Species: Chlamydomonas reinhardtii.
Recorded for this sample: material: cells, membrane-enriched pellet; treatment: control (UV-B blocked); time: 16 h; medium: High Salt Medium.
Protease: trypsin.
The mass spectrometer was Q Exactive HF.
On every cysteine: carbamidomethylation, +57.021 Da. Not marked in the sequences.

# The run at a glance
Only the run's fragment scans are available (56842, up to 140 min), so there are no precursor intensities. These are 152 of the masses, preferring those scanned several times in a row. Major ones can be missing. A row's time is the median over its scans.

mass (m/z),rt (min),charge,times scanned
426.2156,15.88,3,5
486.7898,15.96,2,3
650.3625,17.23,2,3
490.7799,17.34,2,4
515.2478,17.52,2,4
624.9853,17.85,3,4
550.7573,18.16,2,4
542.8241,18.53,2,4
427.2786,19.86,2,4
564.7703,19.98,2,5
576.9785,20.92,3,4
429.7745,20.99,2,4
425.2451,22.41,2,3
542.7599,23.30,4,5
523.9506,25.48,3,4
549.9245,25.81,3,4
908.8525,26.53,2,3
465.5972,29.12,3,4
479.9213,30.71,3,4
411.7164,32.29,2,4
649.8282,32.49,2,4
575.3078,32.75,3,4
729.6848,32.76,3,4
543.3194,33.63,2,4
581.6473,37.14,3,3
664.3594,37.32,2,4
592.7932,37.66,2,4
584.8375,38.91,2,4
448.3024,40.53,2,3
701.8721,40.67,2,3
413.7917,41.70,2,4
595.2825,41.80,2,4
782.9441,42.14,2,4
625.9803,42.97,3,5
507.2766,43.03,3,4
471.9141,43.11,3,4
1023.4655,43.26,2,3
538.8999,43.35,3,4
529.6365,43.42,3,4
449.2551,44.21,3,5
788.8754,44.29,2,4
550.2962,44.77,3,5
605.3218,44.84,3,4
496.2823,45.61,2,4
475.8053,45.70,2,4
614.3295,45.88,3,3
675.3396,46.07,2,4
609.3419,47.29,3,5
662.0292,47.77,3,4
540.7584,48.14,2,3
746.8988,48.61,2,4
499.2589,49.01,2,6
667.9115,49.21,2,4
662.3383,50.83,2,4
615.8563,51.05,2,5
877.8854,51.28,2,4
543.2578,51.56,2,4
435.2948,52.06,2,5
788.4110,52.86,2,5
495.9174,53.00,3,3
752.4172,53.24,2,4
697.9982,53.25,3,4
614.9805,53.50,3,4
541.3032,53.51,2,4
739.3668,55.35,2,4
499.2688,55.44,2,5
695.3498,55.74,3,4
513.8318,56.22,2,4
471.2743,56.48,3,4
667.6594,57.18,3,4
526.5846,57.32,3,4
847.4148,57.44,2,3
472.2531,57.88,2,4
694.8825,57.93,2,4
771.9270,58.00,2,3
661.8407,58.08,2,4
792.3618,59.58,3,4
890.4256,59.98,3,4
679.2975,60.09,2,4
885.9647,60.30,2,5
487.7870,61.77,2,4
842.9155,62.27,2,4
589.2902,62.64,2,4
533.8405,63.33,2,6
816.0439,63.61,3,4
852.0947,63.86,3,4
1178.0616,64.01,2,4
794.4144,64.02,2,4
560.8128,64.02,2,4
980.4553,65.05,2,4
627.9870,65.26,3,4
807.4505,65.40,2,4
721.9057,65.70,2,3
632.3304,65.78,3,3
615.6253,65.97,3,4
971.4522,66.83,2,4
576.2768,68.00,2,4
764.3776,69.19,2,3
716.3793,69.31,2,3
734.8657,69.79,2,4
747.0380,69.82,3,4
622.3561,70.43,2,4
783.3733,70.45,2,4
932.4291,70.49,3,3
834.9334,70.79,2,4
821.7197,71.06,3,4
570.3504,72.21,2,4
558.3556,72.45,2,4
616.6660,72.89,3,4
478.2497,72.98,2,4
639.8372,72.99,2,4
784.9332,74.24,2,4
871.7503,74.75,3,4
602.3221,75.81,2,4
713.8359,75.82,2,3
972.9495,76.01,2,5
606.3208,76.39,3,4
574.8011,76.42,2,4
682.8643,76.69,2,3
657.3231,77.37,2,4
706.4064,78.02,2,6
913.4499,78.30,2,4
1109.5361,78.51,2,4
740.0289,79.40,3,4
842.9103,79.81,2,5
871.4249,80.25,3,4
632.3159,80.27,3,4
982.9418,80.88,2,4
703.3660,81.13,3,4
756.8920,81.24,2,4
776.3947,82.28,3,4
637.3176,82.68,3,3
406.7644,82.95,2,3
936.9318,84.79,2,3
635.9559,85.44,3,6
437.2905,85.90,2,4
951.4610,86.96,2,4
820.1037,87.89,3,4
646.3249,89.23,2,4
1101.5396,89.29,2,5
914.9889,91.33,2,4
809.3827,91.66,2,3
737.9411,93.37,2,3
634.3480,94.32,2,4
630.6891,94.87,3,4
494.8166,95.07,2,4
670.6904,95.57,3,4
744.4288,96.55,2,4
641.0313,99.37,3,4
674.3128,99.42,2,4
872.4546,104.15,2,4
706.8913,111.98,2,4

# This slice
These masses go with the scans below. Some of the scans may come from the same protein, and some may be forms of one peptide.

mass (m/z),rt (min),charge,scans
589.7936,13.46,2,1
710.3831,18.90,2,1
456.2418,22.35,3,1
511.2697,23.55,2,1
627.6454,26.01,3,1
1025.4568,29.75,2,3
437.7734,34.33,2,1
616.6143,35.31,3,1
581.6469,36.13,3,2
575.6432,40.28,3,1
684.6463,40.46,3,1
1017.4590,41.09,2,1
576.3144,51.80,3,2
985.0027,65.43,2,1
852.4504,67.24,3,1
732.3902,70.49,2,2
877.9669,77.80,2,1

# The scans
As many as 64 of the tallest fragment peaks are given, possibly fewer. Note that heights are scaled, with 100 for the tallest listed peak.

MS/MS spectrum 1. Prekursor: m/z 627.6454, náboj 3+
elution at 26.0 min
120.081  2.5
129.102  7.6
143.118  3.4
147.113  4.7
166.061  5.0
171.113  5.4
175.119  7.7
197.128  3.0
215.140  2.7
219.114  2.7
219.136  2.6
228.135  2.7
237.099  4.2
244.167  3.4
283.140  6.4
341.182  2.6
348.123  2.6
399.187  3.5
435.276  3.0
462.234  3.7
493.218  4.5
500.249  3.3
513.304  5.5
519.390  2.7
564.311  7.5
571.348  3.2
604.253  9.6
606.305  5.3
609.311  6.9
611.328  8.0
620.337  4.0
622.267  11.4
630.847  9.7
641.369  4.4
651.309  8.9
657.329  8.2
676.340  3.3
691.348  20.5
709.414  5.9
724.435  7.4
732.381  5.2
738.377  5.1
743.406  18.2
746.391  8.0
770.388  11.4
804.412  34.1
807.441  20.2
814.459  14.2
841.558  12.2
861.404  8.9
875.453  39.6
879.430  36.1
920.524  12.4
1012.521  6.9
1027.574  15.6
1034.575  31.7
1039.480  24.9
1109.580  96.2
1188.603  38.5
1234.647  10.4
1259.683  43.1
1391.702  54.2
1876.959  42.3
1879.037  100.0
Interpreted peaks: 175.119 (y1 +R), 435.276 (y3 +FL), 564.311 (y4 +E), 807.441 (y6 +DK), 920.524 (y7 +I), 1034.575 (y8 +N), 1259.683 (y10 +PQ), 166.061 (b1 +[+27.9949]-H), 237.099 (b2 +A), 493.218 (b5 +AGQ), 622.267 (b6 +E), 604.253 (b6-H2O), 120.081 (Imm-F)
Best hit: [+27.9949]-HAAGQEPQNIDKEFLR
Assignment confidence: fairly high, 85%
Also possible: none close

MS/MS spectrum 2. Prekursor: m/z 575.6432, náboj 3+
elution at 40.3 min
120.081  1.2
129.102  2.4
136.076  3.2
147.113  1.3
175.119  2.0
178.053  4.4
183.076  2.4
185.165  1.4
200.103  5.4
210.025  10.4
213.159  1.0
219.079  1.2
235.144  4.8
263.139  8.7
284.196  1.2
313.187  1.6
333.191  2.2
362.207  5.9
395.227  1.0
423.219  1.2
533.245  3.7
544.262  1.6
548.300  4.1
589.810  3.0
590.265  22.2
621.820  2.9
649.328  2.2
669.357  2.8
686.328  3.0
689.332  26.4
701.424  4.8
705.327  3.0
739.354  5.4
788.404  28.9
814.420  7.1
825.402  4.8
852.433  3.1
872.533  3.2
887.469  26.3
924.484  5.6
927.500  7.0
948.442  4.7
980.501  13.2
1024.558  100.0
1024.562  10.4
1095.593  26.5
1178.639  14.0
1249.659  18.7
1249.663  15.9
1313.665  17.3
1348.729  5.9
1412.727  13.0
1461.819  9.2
Interpreted peaks: 175.119 (y1 +R), 686.328 (y5), 814.420 (y6 +K), 927.500 (y7 +I), 1024.558 (y8 +P), 1095.593 (y9 +A), 548.300 (y9^2+), 621.820 (y10^2+ +M[+15.9949]), 1313.665 (y11 +A), 1412.727 (y12 +V), 200.103 (b2 +AQ), 313.187 (b3 +L), 1178.639 (y10-CH4SO), 1249.663 (y11-CH4SO), 1348.729 (y12-CH4SO), 1461.819 (y13-CH4SO), 183.076 (b2-NH3), 395.227 (b4-NH3), 185.165 (int LV-CO), 213.159 (int LV), 219.079 (int AM[+15.9949]), 284.196 (int LVA)
Best hit: AQLVAM[+15.9949]APIKD[-18.0106]EWVR
Assignment confidence: medium, 70%
Also possible: AQLVAM[+15.9949]APIKDE[-18.0106]WVR - very low, 15%

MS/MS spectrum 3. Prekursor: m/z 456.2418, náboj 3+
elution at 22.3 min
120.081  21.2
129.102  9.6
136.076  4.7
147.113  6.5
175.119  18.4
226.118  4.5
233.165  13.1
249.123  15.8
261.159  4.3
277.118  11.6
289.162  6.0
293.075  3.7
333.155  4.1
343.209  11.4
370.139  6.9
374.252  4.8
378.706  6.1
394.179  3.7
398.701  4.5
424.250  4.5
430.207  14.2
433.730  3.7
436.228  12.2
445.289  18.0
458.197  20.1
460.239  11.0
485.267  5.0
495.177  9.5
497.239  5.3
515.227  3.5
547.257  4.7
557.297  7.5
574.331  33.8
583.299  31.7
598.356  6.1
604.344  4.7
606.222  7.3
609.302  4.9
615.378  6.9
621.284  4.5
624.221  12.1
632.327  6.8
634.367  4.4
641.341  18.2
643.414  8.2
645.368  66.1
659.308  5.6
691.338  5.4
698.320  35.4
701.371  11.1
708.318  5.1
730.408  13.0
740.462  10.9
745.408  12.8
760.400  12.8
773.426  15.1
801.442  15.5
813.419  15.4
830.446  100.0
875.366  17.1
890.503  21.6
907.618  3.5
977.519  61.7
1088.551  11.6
Interpreted peaks: 175.119 (y1 +R), 374.252 (y3 +AK), 445.289 (y4 +A), 574.331 (y5 +E), 645.368 (y6 +A), 773.426 (y7 +Q), 830.446 (y8 +G), 977.519 (y9 +F), 261.159 (b2 +IF), 378.706 (y7-NH3^2+), 813.419 (y8-NH3), 1088.551 (y10-H2O), 233.165 (a2), 249.123 (int FE-CO), 277.118 (int FE), 333.155 (int FGQ), 120.081 (Imm-F)
Best hit: IFEFGQAEAAKR
Assignment confidence: high, 99%
Also possible: none close

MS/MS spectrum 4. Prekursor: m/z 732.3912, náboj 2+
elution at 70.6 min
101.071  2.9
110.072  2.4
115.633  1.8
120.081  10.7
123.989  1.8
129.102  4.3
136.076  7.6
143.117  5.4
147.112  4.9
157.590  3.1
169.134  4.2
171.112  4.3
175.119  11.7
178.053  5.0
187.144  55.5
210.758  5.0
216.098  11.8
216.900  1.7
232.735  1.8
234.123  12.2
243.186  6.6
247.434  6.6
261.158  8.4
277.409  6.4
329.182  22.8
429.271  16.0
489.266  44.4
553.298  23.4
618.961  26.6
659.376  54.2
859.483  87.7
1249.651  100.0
Interpreted peaks: 147.112 (y1 +K), 489.266 (y5), 659.376 (y7 +GI), 859.483 (y9 +SL), 1249.651 (y12 +NFE), 329.182 (b3 +TIN), 129.102 (y1-H2O), 187.144 (a2), 143.117 (int LG-CO), 171.112 (int LG), 120.081 (Imm-F)
Best hit: TINFESLGIGGLDK
Assignment confidence: fairly high, 90%
Also possible: none close

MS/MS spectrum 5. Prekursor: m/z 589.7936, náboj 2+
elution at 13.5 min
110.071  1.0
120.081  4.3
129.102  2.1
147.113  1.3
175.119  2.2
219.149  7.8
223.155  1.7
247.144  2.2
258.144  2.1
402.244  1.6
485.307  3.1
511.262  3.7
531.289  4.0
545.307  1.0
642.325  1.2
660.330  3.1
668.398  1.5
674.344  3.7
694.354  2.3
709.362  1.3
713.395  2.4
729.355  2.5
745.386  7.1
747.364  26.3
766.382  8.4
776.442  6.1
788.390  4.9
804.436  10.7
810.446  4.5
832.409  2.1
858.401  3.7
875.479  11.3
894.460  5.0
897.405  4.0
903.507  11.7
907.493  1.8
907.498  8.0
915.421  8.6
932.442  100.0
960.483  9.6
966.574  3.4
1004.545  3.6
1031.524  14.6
Interpreted peaks: 175.119 (y1 +R), 402.244 (y3 +NI), 531.289 (y4 +E), 660.330 (y5 +E), 747.364 (y6 +S), 932.442 (y8 +GQ), 247.144 (b2 +FV), 642.325 (y5-H2O), 729.355 (y6-H2O), 858.401 (y7-NH3), 915.421 (y8-NH3), 219.149 (a2), 120.081 (Imm-F)
Best hit: FVGQSEENIR
Assignment confidence: high, 99%
Also possible: none close

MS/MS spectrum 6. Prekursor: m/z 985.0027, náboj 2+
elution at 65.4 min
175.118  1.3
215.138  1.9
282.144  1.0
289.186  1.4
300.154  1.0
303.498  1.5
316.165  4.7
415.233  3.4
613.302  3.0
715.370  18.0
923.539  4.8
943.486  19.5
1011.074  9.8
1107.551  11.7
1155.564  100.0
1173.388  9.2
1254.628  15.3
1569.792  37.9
Interpreted peaks: 175.118 (y1 +R), 943.486 (y8), 1155.564 (y10 +PD), 1569.792 (y14), 215.138 (b2 +IT), 715.370 (b7), 1254.628 (b12), 316.165 (int PFA), 415.233 (int PFAV)
Best hit: ITGQPFAVPDLDTPINDR
Assignment confidence: fairly high, 90%
Also possible: none close

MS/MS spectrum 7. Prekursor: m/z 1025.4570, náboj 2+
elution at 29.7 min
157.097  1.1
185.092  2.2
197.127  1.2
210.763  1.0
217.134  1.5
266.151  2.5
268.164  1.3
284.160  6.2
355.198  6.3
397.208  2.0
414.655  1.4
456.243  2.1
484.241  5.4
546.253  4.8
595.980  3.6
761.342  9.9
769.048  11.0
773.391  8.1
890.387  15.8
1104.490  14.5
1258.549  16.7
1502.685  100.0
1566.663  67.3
Interpreted peaks: 546.253 (y6), 761.342 (y8 +SQ), 890.387 (y9 +E), 1104.490 (y11 +DV), 1566.663 (y15), 185.092 (b2 +SP), 284.160 (b3 +V), 355.198 (b4 +A), 484.241 (b5 +E), 1258.549 (y13-CH4SO), 1502.685 (y15-CH4SO), 266.151 (b3-H2O), 157.097 (a2), 456.243 (a5), 197.127 (int PV), 268.164 (int PVA), 397.208 (int PVAE)
Best hit: SPVAEPFAM[+15.9949]DVESQSSD[-18.0106]GAK
Assignment confidence: very low, 25%
Also possible: SPVAEPFAM[+15.9949]DVESQS[-18.0106]SDGAK - very low, 5%; SPVAEPFAM[+15.9949]DVESQSS[-18.0106]DGAK - very low, 5%

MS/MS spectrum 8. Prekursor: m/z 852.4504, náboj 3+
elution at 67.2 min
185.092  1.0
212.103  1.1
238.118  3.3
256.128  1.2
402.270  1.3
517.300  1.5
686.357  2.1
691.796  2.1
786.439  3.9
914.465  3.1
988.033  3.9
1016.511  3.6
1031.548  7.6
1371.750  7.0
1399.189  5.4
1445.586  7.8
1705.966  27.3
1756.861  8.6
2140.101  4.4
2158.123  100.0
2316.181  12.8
Interpreted peaks: 402.270 (y4), 517.300 (y5 +D), 1371.750 (y13), 786.439 (y15^2+ +SI), 2158.123 (y21), 2316.181 (y23 +SA), 2140.101 (y21-H2O), 185.092 (int PS), 238.118 (int APS-H2O), 256.128 (int APS)
Best hit: AAPSAPSSSVESISGVRQEVVDAIAK
Assignment confidence: low, 60%
Also possible: none close

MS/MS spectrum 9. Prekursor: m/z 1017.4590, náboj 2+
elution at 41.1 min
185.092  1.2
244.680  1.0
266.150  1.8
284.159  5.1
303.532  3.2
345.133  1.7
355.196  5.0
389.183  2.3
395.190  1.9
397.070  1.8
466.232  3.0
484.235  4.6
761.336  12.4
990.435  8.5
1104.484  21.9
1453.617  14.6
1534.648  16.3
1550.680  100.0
Interpreted peaks: 761.336 (y8), 1104.484 (y11 +DVE), 1453.617 (y14 +FAM), 1550.680 (y15 +P), 185.092 (b2 +SP), 284.159 (b3 +V), 355.196 (b4 +A), 484.235 (b5 +E), 266.150 (b3-H2O), 466.232 (b5-H2O)
Best hit: SPVAEPFAMDVESQSSD[-18.0106]GAK
Assignment confidence: very low, 20%
Also possible: SPVAEPFAMDVES[-18.0106]QSSDGAK - very low, 5%; SPVAEPFAMDVESQS[-18.0106]SDGAK - very low, 5%; SPVAEPFAMDVESQSS[-18.0106]DGAK - very low, 5%

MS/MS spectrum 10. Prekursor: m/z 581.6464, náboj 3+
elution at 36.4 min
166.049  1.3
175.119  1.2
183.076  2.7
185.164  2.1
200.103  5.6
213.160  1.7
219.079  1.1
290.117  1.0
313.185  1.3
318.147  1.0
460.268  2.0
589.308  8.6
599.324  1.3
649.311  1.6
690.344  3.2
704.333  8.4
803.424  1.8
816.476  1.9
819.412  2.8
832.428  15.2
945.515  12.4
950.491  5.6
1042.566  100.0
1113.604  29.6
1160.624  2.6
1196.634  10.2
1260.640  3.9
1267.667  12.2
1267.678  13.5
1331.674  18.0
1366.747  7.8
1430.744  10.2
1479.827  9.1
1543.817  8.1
Interpreted peaks: 175.119 (y1 +R), 460.268 (y3 +WV), 589.308 (y4 +E), 704.333 (y5 +D), 832.428 (y6 +K), 945.515 (y7 +I), 1042.566 (y8 +P), 1113.604 (y9 +A), 1260.640 (y10 +M[+15.9949]), 1331.674 (y11 +A), 1430.744 (y12 +V), 1543.817 (y13 +L), 200.103 (b2 +AQ), 313.185 (b3 +L), 1196.634 (y10-CH4SO), 1267.678 (y11-CH4SO), 1366.747 (y12-CH4SO), 1479.827 (y13-CH4SO), 183.076 (b2-NH3), 185.164 (int LV-CO), 213.160 (int LV), 219.079 (int AM[+15.9949]), 290.117 (int AM[+15.9949]A), 318.147 (int VAM[+15.9949])
Best hit: AQLVAM[+15.9949]APIKDEWVR
Assignment confidence: high, 99%
Also possible: none close

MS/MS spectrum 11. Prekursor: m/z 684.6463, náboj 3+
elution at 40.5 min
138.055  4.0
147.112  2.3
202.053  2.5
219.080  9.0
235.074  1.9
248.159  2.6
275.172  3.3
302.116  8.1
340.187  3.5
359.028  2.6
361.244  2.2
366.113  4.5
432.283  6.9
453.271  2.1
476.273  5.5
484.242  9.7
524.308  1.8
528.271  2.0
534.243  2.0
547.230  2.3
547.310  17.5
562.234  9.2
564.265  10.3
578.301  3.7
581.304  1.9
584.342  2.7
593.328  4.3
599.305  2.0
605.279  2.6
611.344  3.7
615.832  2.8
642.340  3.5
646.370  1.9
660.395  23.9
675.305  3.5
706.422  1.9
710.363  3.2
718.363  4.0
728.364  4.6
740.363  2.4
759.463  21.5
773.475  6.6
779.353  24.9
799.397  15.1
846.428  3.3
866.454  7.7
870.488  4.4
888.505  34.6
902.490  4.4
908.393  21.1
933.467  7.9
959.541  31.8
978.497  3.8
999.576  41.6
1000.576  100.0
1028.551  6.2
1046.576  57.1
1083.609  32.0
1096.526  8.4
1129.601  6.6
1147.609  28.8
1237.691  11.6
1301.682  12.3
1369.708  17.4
Interpreted peaks: 147.112 (y1 +K), 275.172 (y3 +GA), 564.265 (y6 +SSD), 779.353 (y8 +SQ), 908.393 (y9 +E), 484.242 (b5), 581.304 (b6 +P), 728.364 (b7 +F), 799.397 (b8 +A), 547.230 (y6-NH3), 675.305 (y7-NH3), 710.363 (b7-H2O)
Best hit: SPVAEPFAMDVESQSSDGAK
Assignment confidence: fairly high, 90%
Also possible: none close

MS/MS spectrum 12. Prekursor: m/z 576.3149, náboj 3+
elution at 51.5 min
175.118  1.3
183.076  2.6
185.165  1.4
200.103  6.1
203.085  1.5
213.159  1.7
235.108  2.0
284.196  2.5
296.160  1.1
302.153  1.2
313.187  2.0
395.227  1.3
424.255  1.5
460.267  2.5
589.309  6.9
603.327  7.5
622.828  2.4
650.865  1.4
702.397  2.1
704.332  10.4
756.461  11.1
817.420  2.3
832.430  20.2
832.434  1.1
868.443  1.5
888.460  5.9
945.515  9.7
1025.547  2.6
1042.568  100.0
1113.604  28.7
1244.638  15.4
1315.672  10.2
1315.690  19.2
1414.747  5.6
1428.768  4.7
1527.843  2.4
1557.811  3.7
Compared with scan 10, this peptide measures about 15.99 Da lighter. Shared peaks include that scan's y1, y3, y4, y5, y6, y7, y8 and y9. Moved by the same mass: scan 10's y10 to 1244.638, y11 to 1315.690, y12 to 1414.747, y13 to 1527.843.
Interpreted peaks: 175.118 (y1 +R), 460.267 (y3 +WV), 589.309 (y4 +E), 704.332 (y5 +D), 832.430 (y6 +K), 945.515 (y7 +I), 1042.568 (y8 +P), 1113.604 (y9 +A), 1244.638 (y10 +M), 622.828 (y10^2+), 1315.690 (y11 +A), 1414.747 (y12 +V), 1527.843 (y13 +L), 200.103 (b2 +AQ), 313.187 (b3 +L), 1025.547 (y8-NH3), 183.076 (b2-NH3), 296.160 (b3-NH3), 395.227 (b4-NH3), 185.165 (int LV-CO), 203.085 (int AM), 213.159 (int LV), 284.196 (int LVA), 302.153 (int VAM)
Best hit: AQLVAMAPIKDEWVR
Assignment confidence: high, 99%
Also possible: none close

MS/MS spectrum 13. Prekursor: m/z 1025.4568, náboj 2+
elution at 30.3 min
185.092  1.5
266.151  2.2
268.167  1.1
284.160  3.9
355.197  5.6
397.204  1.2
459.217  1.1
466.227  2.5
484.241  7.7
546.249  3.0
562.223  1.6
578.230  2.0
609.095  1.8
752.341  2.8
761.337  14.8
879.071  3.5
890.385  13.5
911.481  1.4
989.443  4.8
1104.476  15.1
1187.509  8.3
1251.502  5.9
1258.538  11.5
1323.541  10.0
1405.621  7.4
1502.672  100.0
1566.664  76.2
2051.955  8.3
Interpreted peaks: 459.217 (y5), 546.249 (y6 +S), 761.337 (y8 +SQ), 890.385 (y9 +E), 989.443 (y10 +V), 1104.476 (y11 +D), 1251.502 (y12 +M[+15.9949]), 1566.664 (y15 +PFA), 185.092 (b2 +SP), 284.160 (b3 +V), 355.197 (b4 +A), 484.241 (b5 +E), 1187.509 (y12-CH4SO), 1405.621 (y14-CH4SO), 1502.672 (y15-CH4SO), 266.151 (b3-H2O), 466.227 (b5-H2O), 397.204 (int PVAE)
Best hit: SPVAEPFAM[+15.9949]DVESQSSD[-18.0106]GAK
Assignment confidence: medium, 65%
Also possible: SPVAEPFAM[+15.9949]DVESQSS[-18.0106]DGAK - very low, 20%

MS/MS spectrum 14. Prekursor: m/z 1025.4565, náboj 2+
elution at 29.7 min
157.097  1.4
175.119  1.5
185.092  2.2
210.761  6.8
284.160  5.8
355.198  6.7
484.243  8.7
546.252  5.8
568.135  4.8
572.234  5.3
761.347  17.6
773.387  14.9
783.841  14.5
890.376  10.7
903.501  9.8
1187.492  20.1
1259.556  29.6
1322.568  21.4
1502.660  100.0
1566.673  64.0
Interpreted peaks: 546.252 (y6), 761.347 (y8 +SQ), 1566.673 (y15), 783.841 (y15^2+), 185.092 (b2 +SP), 284.160 (b3 +V), 355.198 (b4 +A), 484.243 (b5 +E), 157.097 (a2)
Best hit: SPVAEPFAM[+15.9949]DVESQSSD[-18.0106]GAK
Assignment confidence: very low, 25%
Also possible: SPVAEPFAM[+15.9949]DVESQSS[-18.0106]DGAK - very low, 5%; SPVAEPFAM[+15.9949]DVESQS[-18.0106]SDGAK - very low, 5%

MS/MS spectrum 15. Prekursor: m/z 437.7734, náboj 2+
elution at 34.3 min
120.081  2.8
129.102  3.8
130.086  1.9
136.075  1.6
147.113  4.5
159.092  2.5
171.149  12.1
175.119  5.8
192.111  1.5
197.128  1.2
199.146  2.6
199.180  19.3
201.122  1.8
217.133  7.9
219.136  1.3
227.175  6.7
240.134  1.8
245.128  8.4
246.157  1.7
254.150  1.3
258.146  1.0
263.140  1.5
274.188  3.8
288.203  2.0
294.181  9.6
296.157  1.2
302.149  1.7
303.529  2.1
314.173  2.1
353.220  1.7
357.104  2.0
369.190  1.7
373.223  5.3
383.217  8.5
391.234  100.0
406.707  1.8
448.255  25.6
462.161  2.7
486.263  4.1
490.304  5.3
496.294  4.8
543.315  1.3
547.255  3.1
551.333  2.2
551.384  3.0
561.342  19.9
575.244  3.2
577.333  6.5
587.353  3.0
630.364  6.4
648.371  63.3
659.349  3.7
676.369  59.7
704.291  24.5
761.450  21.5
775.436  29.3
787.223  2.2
Interpreted peaks: 147.113 (y1 +K), 294.181 (y2 +F), 391.234 (y3 +P), 490.304 (y4 +V), 577.333 (y5 +S), 648.371 (y6 +A), 761.450 (y7 +L), 227.175 (b2 +LL), 129.102 (y1-H2O), 130.086 (y1-NH3), 373.223 (y3-H2O), 630.364 (y6-H2O), 199.180 (a2), 197.128 (int VP), 217.133 (int PF-CO), 240.134 (int ASV-H2O), 245.128 (int PF), 258.146 (int ASV), 120.081 (Imm-F)
Best hit: LLASVPFK
Assignment confidence: high, 99%
Also possible: none close

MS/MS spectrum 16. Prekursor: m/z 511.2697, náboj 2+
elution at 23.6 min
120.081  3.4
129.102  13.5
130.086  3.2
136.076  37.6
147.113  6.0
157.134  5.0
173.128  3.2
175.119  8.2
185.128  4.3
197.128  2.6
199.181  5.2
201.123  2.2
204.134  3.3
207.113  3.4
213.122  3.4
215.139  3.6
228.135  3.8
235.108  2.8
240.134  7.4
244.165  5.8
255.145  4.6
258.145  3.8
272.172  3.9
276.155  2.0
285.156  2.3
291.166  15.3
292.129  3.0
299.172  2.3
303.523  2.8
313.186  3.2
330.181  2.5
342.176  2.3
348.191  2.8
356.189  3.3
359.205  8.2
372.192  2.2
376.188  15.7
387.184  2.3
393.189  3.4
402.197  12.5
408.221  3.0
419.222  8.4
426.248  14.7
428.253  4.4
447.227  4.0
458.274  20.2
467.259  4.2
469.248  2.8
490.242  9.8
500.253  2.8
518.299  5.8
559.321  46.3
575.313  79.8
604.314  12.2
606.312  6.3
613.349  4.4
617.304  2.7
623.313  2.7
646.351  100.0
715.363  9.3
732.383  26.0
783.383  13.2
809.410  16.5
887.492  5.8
Interpreted peaks: 147.113 (y1 +K), 204.134 (y2 +G), 291.166 (y3 +S), 419.222 (y4 +Q), 518.299 (y5 +V), 575.313 (y6 +G), 646.351 (y7 +A), 809.410 (y8 +Y), 213.122 (b2 +[+27.9949]-AL), 376.188 (b3 +Y), 447.227 (b4 +A), 129.102 (y1-H2O), 130.086 (y1-NH3), 402.197 (y4-NH3), 185.128 (a2), 348.191 (a3), 207.113 (int YA-CO), 228.135 (int VQ), 235.108 (int YA), 285.156 (int GVQ), 292.129 (int YAG), 136.076 (Imm-Y)
Best hit: [+27.9949]-ALYAGVQSGK
Assignment confidence: fairly high, 90%
Also possible: none close

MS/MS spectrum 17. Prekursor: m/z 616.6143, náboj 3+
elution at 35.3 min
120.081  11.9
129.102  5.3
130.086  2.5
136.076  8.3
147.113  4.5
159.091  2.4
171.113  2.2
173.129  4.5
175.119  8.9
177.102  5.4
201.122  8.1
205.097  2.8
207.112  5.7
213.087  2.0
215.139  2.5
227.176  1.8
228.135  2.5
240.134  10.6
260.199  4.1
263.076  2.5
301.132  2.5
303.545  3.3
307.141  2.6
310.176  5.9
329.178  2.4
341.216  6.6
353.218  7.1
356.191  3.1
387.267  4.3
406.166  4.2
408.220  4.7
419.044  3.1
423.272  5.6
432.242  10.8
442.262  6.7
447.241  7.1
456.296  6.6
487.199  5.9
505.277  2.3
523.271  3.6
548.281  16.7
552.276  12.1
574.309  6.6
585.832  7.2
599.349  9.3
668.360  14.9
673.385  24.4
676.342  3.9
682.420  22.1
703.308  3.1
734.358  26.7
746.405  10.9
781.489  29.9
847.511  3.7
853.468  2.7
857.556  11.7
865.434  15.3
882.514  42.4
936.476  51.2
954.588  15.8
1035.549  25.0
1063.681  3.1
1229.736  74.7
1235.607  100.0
Interpreted peaks: 147.113 (y1 +K), 310.176 (y2 +Y), 548.281 (y4 +TH), 734.358 (y5 +W), 205.097 (b2 +GF), 129.102 (y1-H2O), 130.086 (y1-NH3), 177.102 (a2), 120.081 (Imm-F), 136.076 (Imm-Y), 159.091 (Imm-W)
Best hit: GFM[+15.9949]TGSTDTSLWTHYK
Assignment confidence: fairly high, 90%
Also possible: none close

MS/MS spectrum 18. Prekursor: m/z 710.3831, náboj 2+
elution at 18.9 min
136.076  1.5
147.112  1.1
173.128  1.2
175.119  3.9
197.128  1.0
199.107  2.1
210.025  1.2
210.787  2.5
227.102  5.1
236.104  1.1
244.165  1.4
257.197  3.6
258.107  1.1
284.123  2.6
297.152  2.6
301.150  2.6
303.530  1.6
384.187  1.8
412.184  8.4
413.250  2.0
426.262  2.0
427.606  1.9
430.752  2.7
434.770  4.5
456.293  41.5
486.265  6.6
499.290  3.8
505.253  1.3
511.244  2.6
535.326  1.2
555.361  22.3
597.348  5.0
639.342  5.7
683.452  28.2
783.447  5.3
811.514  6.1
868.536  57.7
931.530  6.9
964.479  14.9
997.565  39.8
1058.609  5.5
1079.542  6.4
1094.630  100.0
Interpreted peaks: 175.119 (y1 +R), 456.293 (y4 +PLA), 555.361 (y5 +V), 683.452 (y6 +K), 811.514 (y7 +Q), 868.536 (y8 +G), 434.770 (y8^2+), 997.565 (y9 +E), 499.290 (y9^2+), 1094.630 (y10 +P), 597.348 (y11^2+ +V), 964.479 (b9), 426.262 (y8-NH3^2+), 197.128 (int VP), 199.107 (int PE-CO), 227.102 (int PE), 284.123 (int PEG), 412.184 (int PEGQ), 413.250 (int GQKV), 639.342 (int PEGQKV)
Best hit: [-17.0265]-QDVPEGQKVPLAR
Assignment confidence: high, 99%
Also possible: none close

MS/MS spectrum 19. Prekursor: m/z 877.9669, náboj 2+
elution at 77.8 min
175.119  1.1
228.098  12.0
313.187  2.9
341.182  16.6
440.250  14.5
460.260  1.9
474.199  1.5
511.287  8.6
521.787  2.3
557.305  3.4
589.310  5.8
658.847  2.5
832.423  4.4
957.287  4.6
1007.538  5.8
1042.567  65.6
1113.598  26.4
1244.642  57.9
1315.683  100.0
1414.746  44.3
Compared with scan 12, the neutral mass is about 28.00 Da heavier. Shared peaks include that scan's y1, y4, y6, y8, y9, y10, y11 and y12. Moved by the same mass: that scan's b2 to 228.098, b3 to 341.182.
Interpreted peaks: 175.119 (y1 +R), 589.310 (y4 +EWV), 832.423 (y6 +KD), 1042.567 (y8 +PI), 521.787 (y8^2+), 1113.598 (y9 +A), 557.305 (y9^2+), 1244.642 (y10 +M), 1315.683 (y11 +A), 1414.746 (y12 +V), 228.098 (b2 +[+27.9949]-AQ), 341.182 (b3 +L), 440.250 (b4 +V), 511.287 (b5 +A), 313.187 (a3)
Best hit: [+27.9949]-AQLVAMAPIKDEWVR
Assignment confidence: fairly high, 85%
Also possible: none close

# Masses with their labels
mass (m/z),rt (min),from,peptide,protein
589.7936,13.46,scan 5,FVGQSEENIR,Vesicle-fusing ATPase (A8I175)
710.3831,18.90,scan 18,[-17.0265]-QDVPEGQKVPLAR,Vesicle-fusing ATPase (A8I175)
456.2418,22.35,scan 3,IFEFGQAEAAKR,"Phosphoribosylaminoimidazole-succinocarboxamide synthase, chloroplastic (A8JBQ5)"
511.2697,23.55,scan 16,[+27.9949]-ALYAGVQSGK,GPR1/FUN34/yaaH family protein (A8IQG4)
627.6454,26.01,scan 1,[+27.9949]-HAAGQEPQNIDKEFLR,"Phosphoribosylaminoimidazole-succinocarboxamide synthase, chloroplastic (A8JBQ5)"
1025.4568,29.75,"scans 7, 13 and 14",SPVAEPFAM[+15.9949]DVESQSSD[-18.0106]GAK (site uncertain),GPR1/FUN34/yaaH family protein (A8IQG4)
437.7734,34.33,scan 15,LLASVPFK,"Phosphoribosylaminoimidazole-succinocarboxamide synthase, chloroplastic (A8JBQ5)"
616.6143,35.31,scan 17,GFM[+15.9949]TGSTDTSLWTHYK,"Phosphoribosylaminoimidazole-succinocarboxamide synthase, chloroplastic (A8JBQ5)"
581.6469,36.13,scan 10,AQLVAM[+15.9949]APIKDEWVR,GPR1/FUN34/yaaH family protein (A8IQG4)
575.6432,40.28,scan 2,AQLVAM[+15.9949]APIKD[-18.0106]EWVR (site uncertain),GPR1/FUN34/yaaH family protein (A8IQG4)
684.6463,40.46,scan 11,SPVAEPFAMDVESQSSDGAK,GPR1/FUN34/yaaH family protein (A8IQG4)
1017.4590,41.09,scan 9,SPVAEPFAMDVESQSSD[-18.0106]GAK (only a guess),"GPR1/FUN34/yaaH family protein (A8IQG4), if the peptide is right"
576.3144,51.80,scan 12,AQLVAMAPIKDEWVR,GPR1/FUN34/yaaH family protein (A8IQG4)
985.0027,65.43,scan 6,ITGQPFAVPDLDTPINDR,"Phosphoribosylaminoimidazole-succinocarboxamide synthase, chloroplastic (A8JBQ5)"
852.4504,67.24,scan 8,AAPSAPSSSVESISGVRQEVVDAIAK (uncertain),"Phosphoribosylaminoimidazole-succinocarboxamide synthase, chloroplastic (A8JBQ5), if the peptide is right"
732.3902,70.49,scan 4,TINFESLGIGGLDK,Vesicle-fusing ATPase (A8I175)
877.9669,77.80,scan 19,[+27.9949]-AQLVAMAPIKDEWVR,GPR1/FUN34/yaaH family protein (A8IQG4)

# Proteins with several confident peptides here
- Scans 1, 3, 6, 15 and 17: 5 peptides of Phosphoribosylaminoimidazole-succinocarboxamide synthase, chloroplastic (CHLRE_03g202113v5, A8JBQ5). These scans cover residues 102-109, 157-172, 237-248, 291-306 and 343-360 of its 372 residues. Scan 8 may belong here too.
- Scans 2, 10, 11, 12, 13, 16 and 19: 3 peptides of GPR1/FUN34/yaaH family protein (CHLRE_17g700750v5, A8IQG4). These scans cover residues 2-21, 24-38 and 125-134 of its 223 residues. Scans 7, 9 and 14 may belong here too.
- Scans 4, 5 and 18: 3 peptides of Vesicle-fusing ATPase (CHLRE_10g461250v5, A8I175). These scans cover residues 194-207, 276-285 and 698-710 of its 719 residues.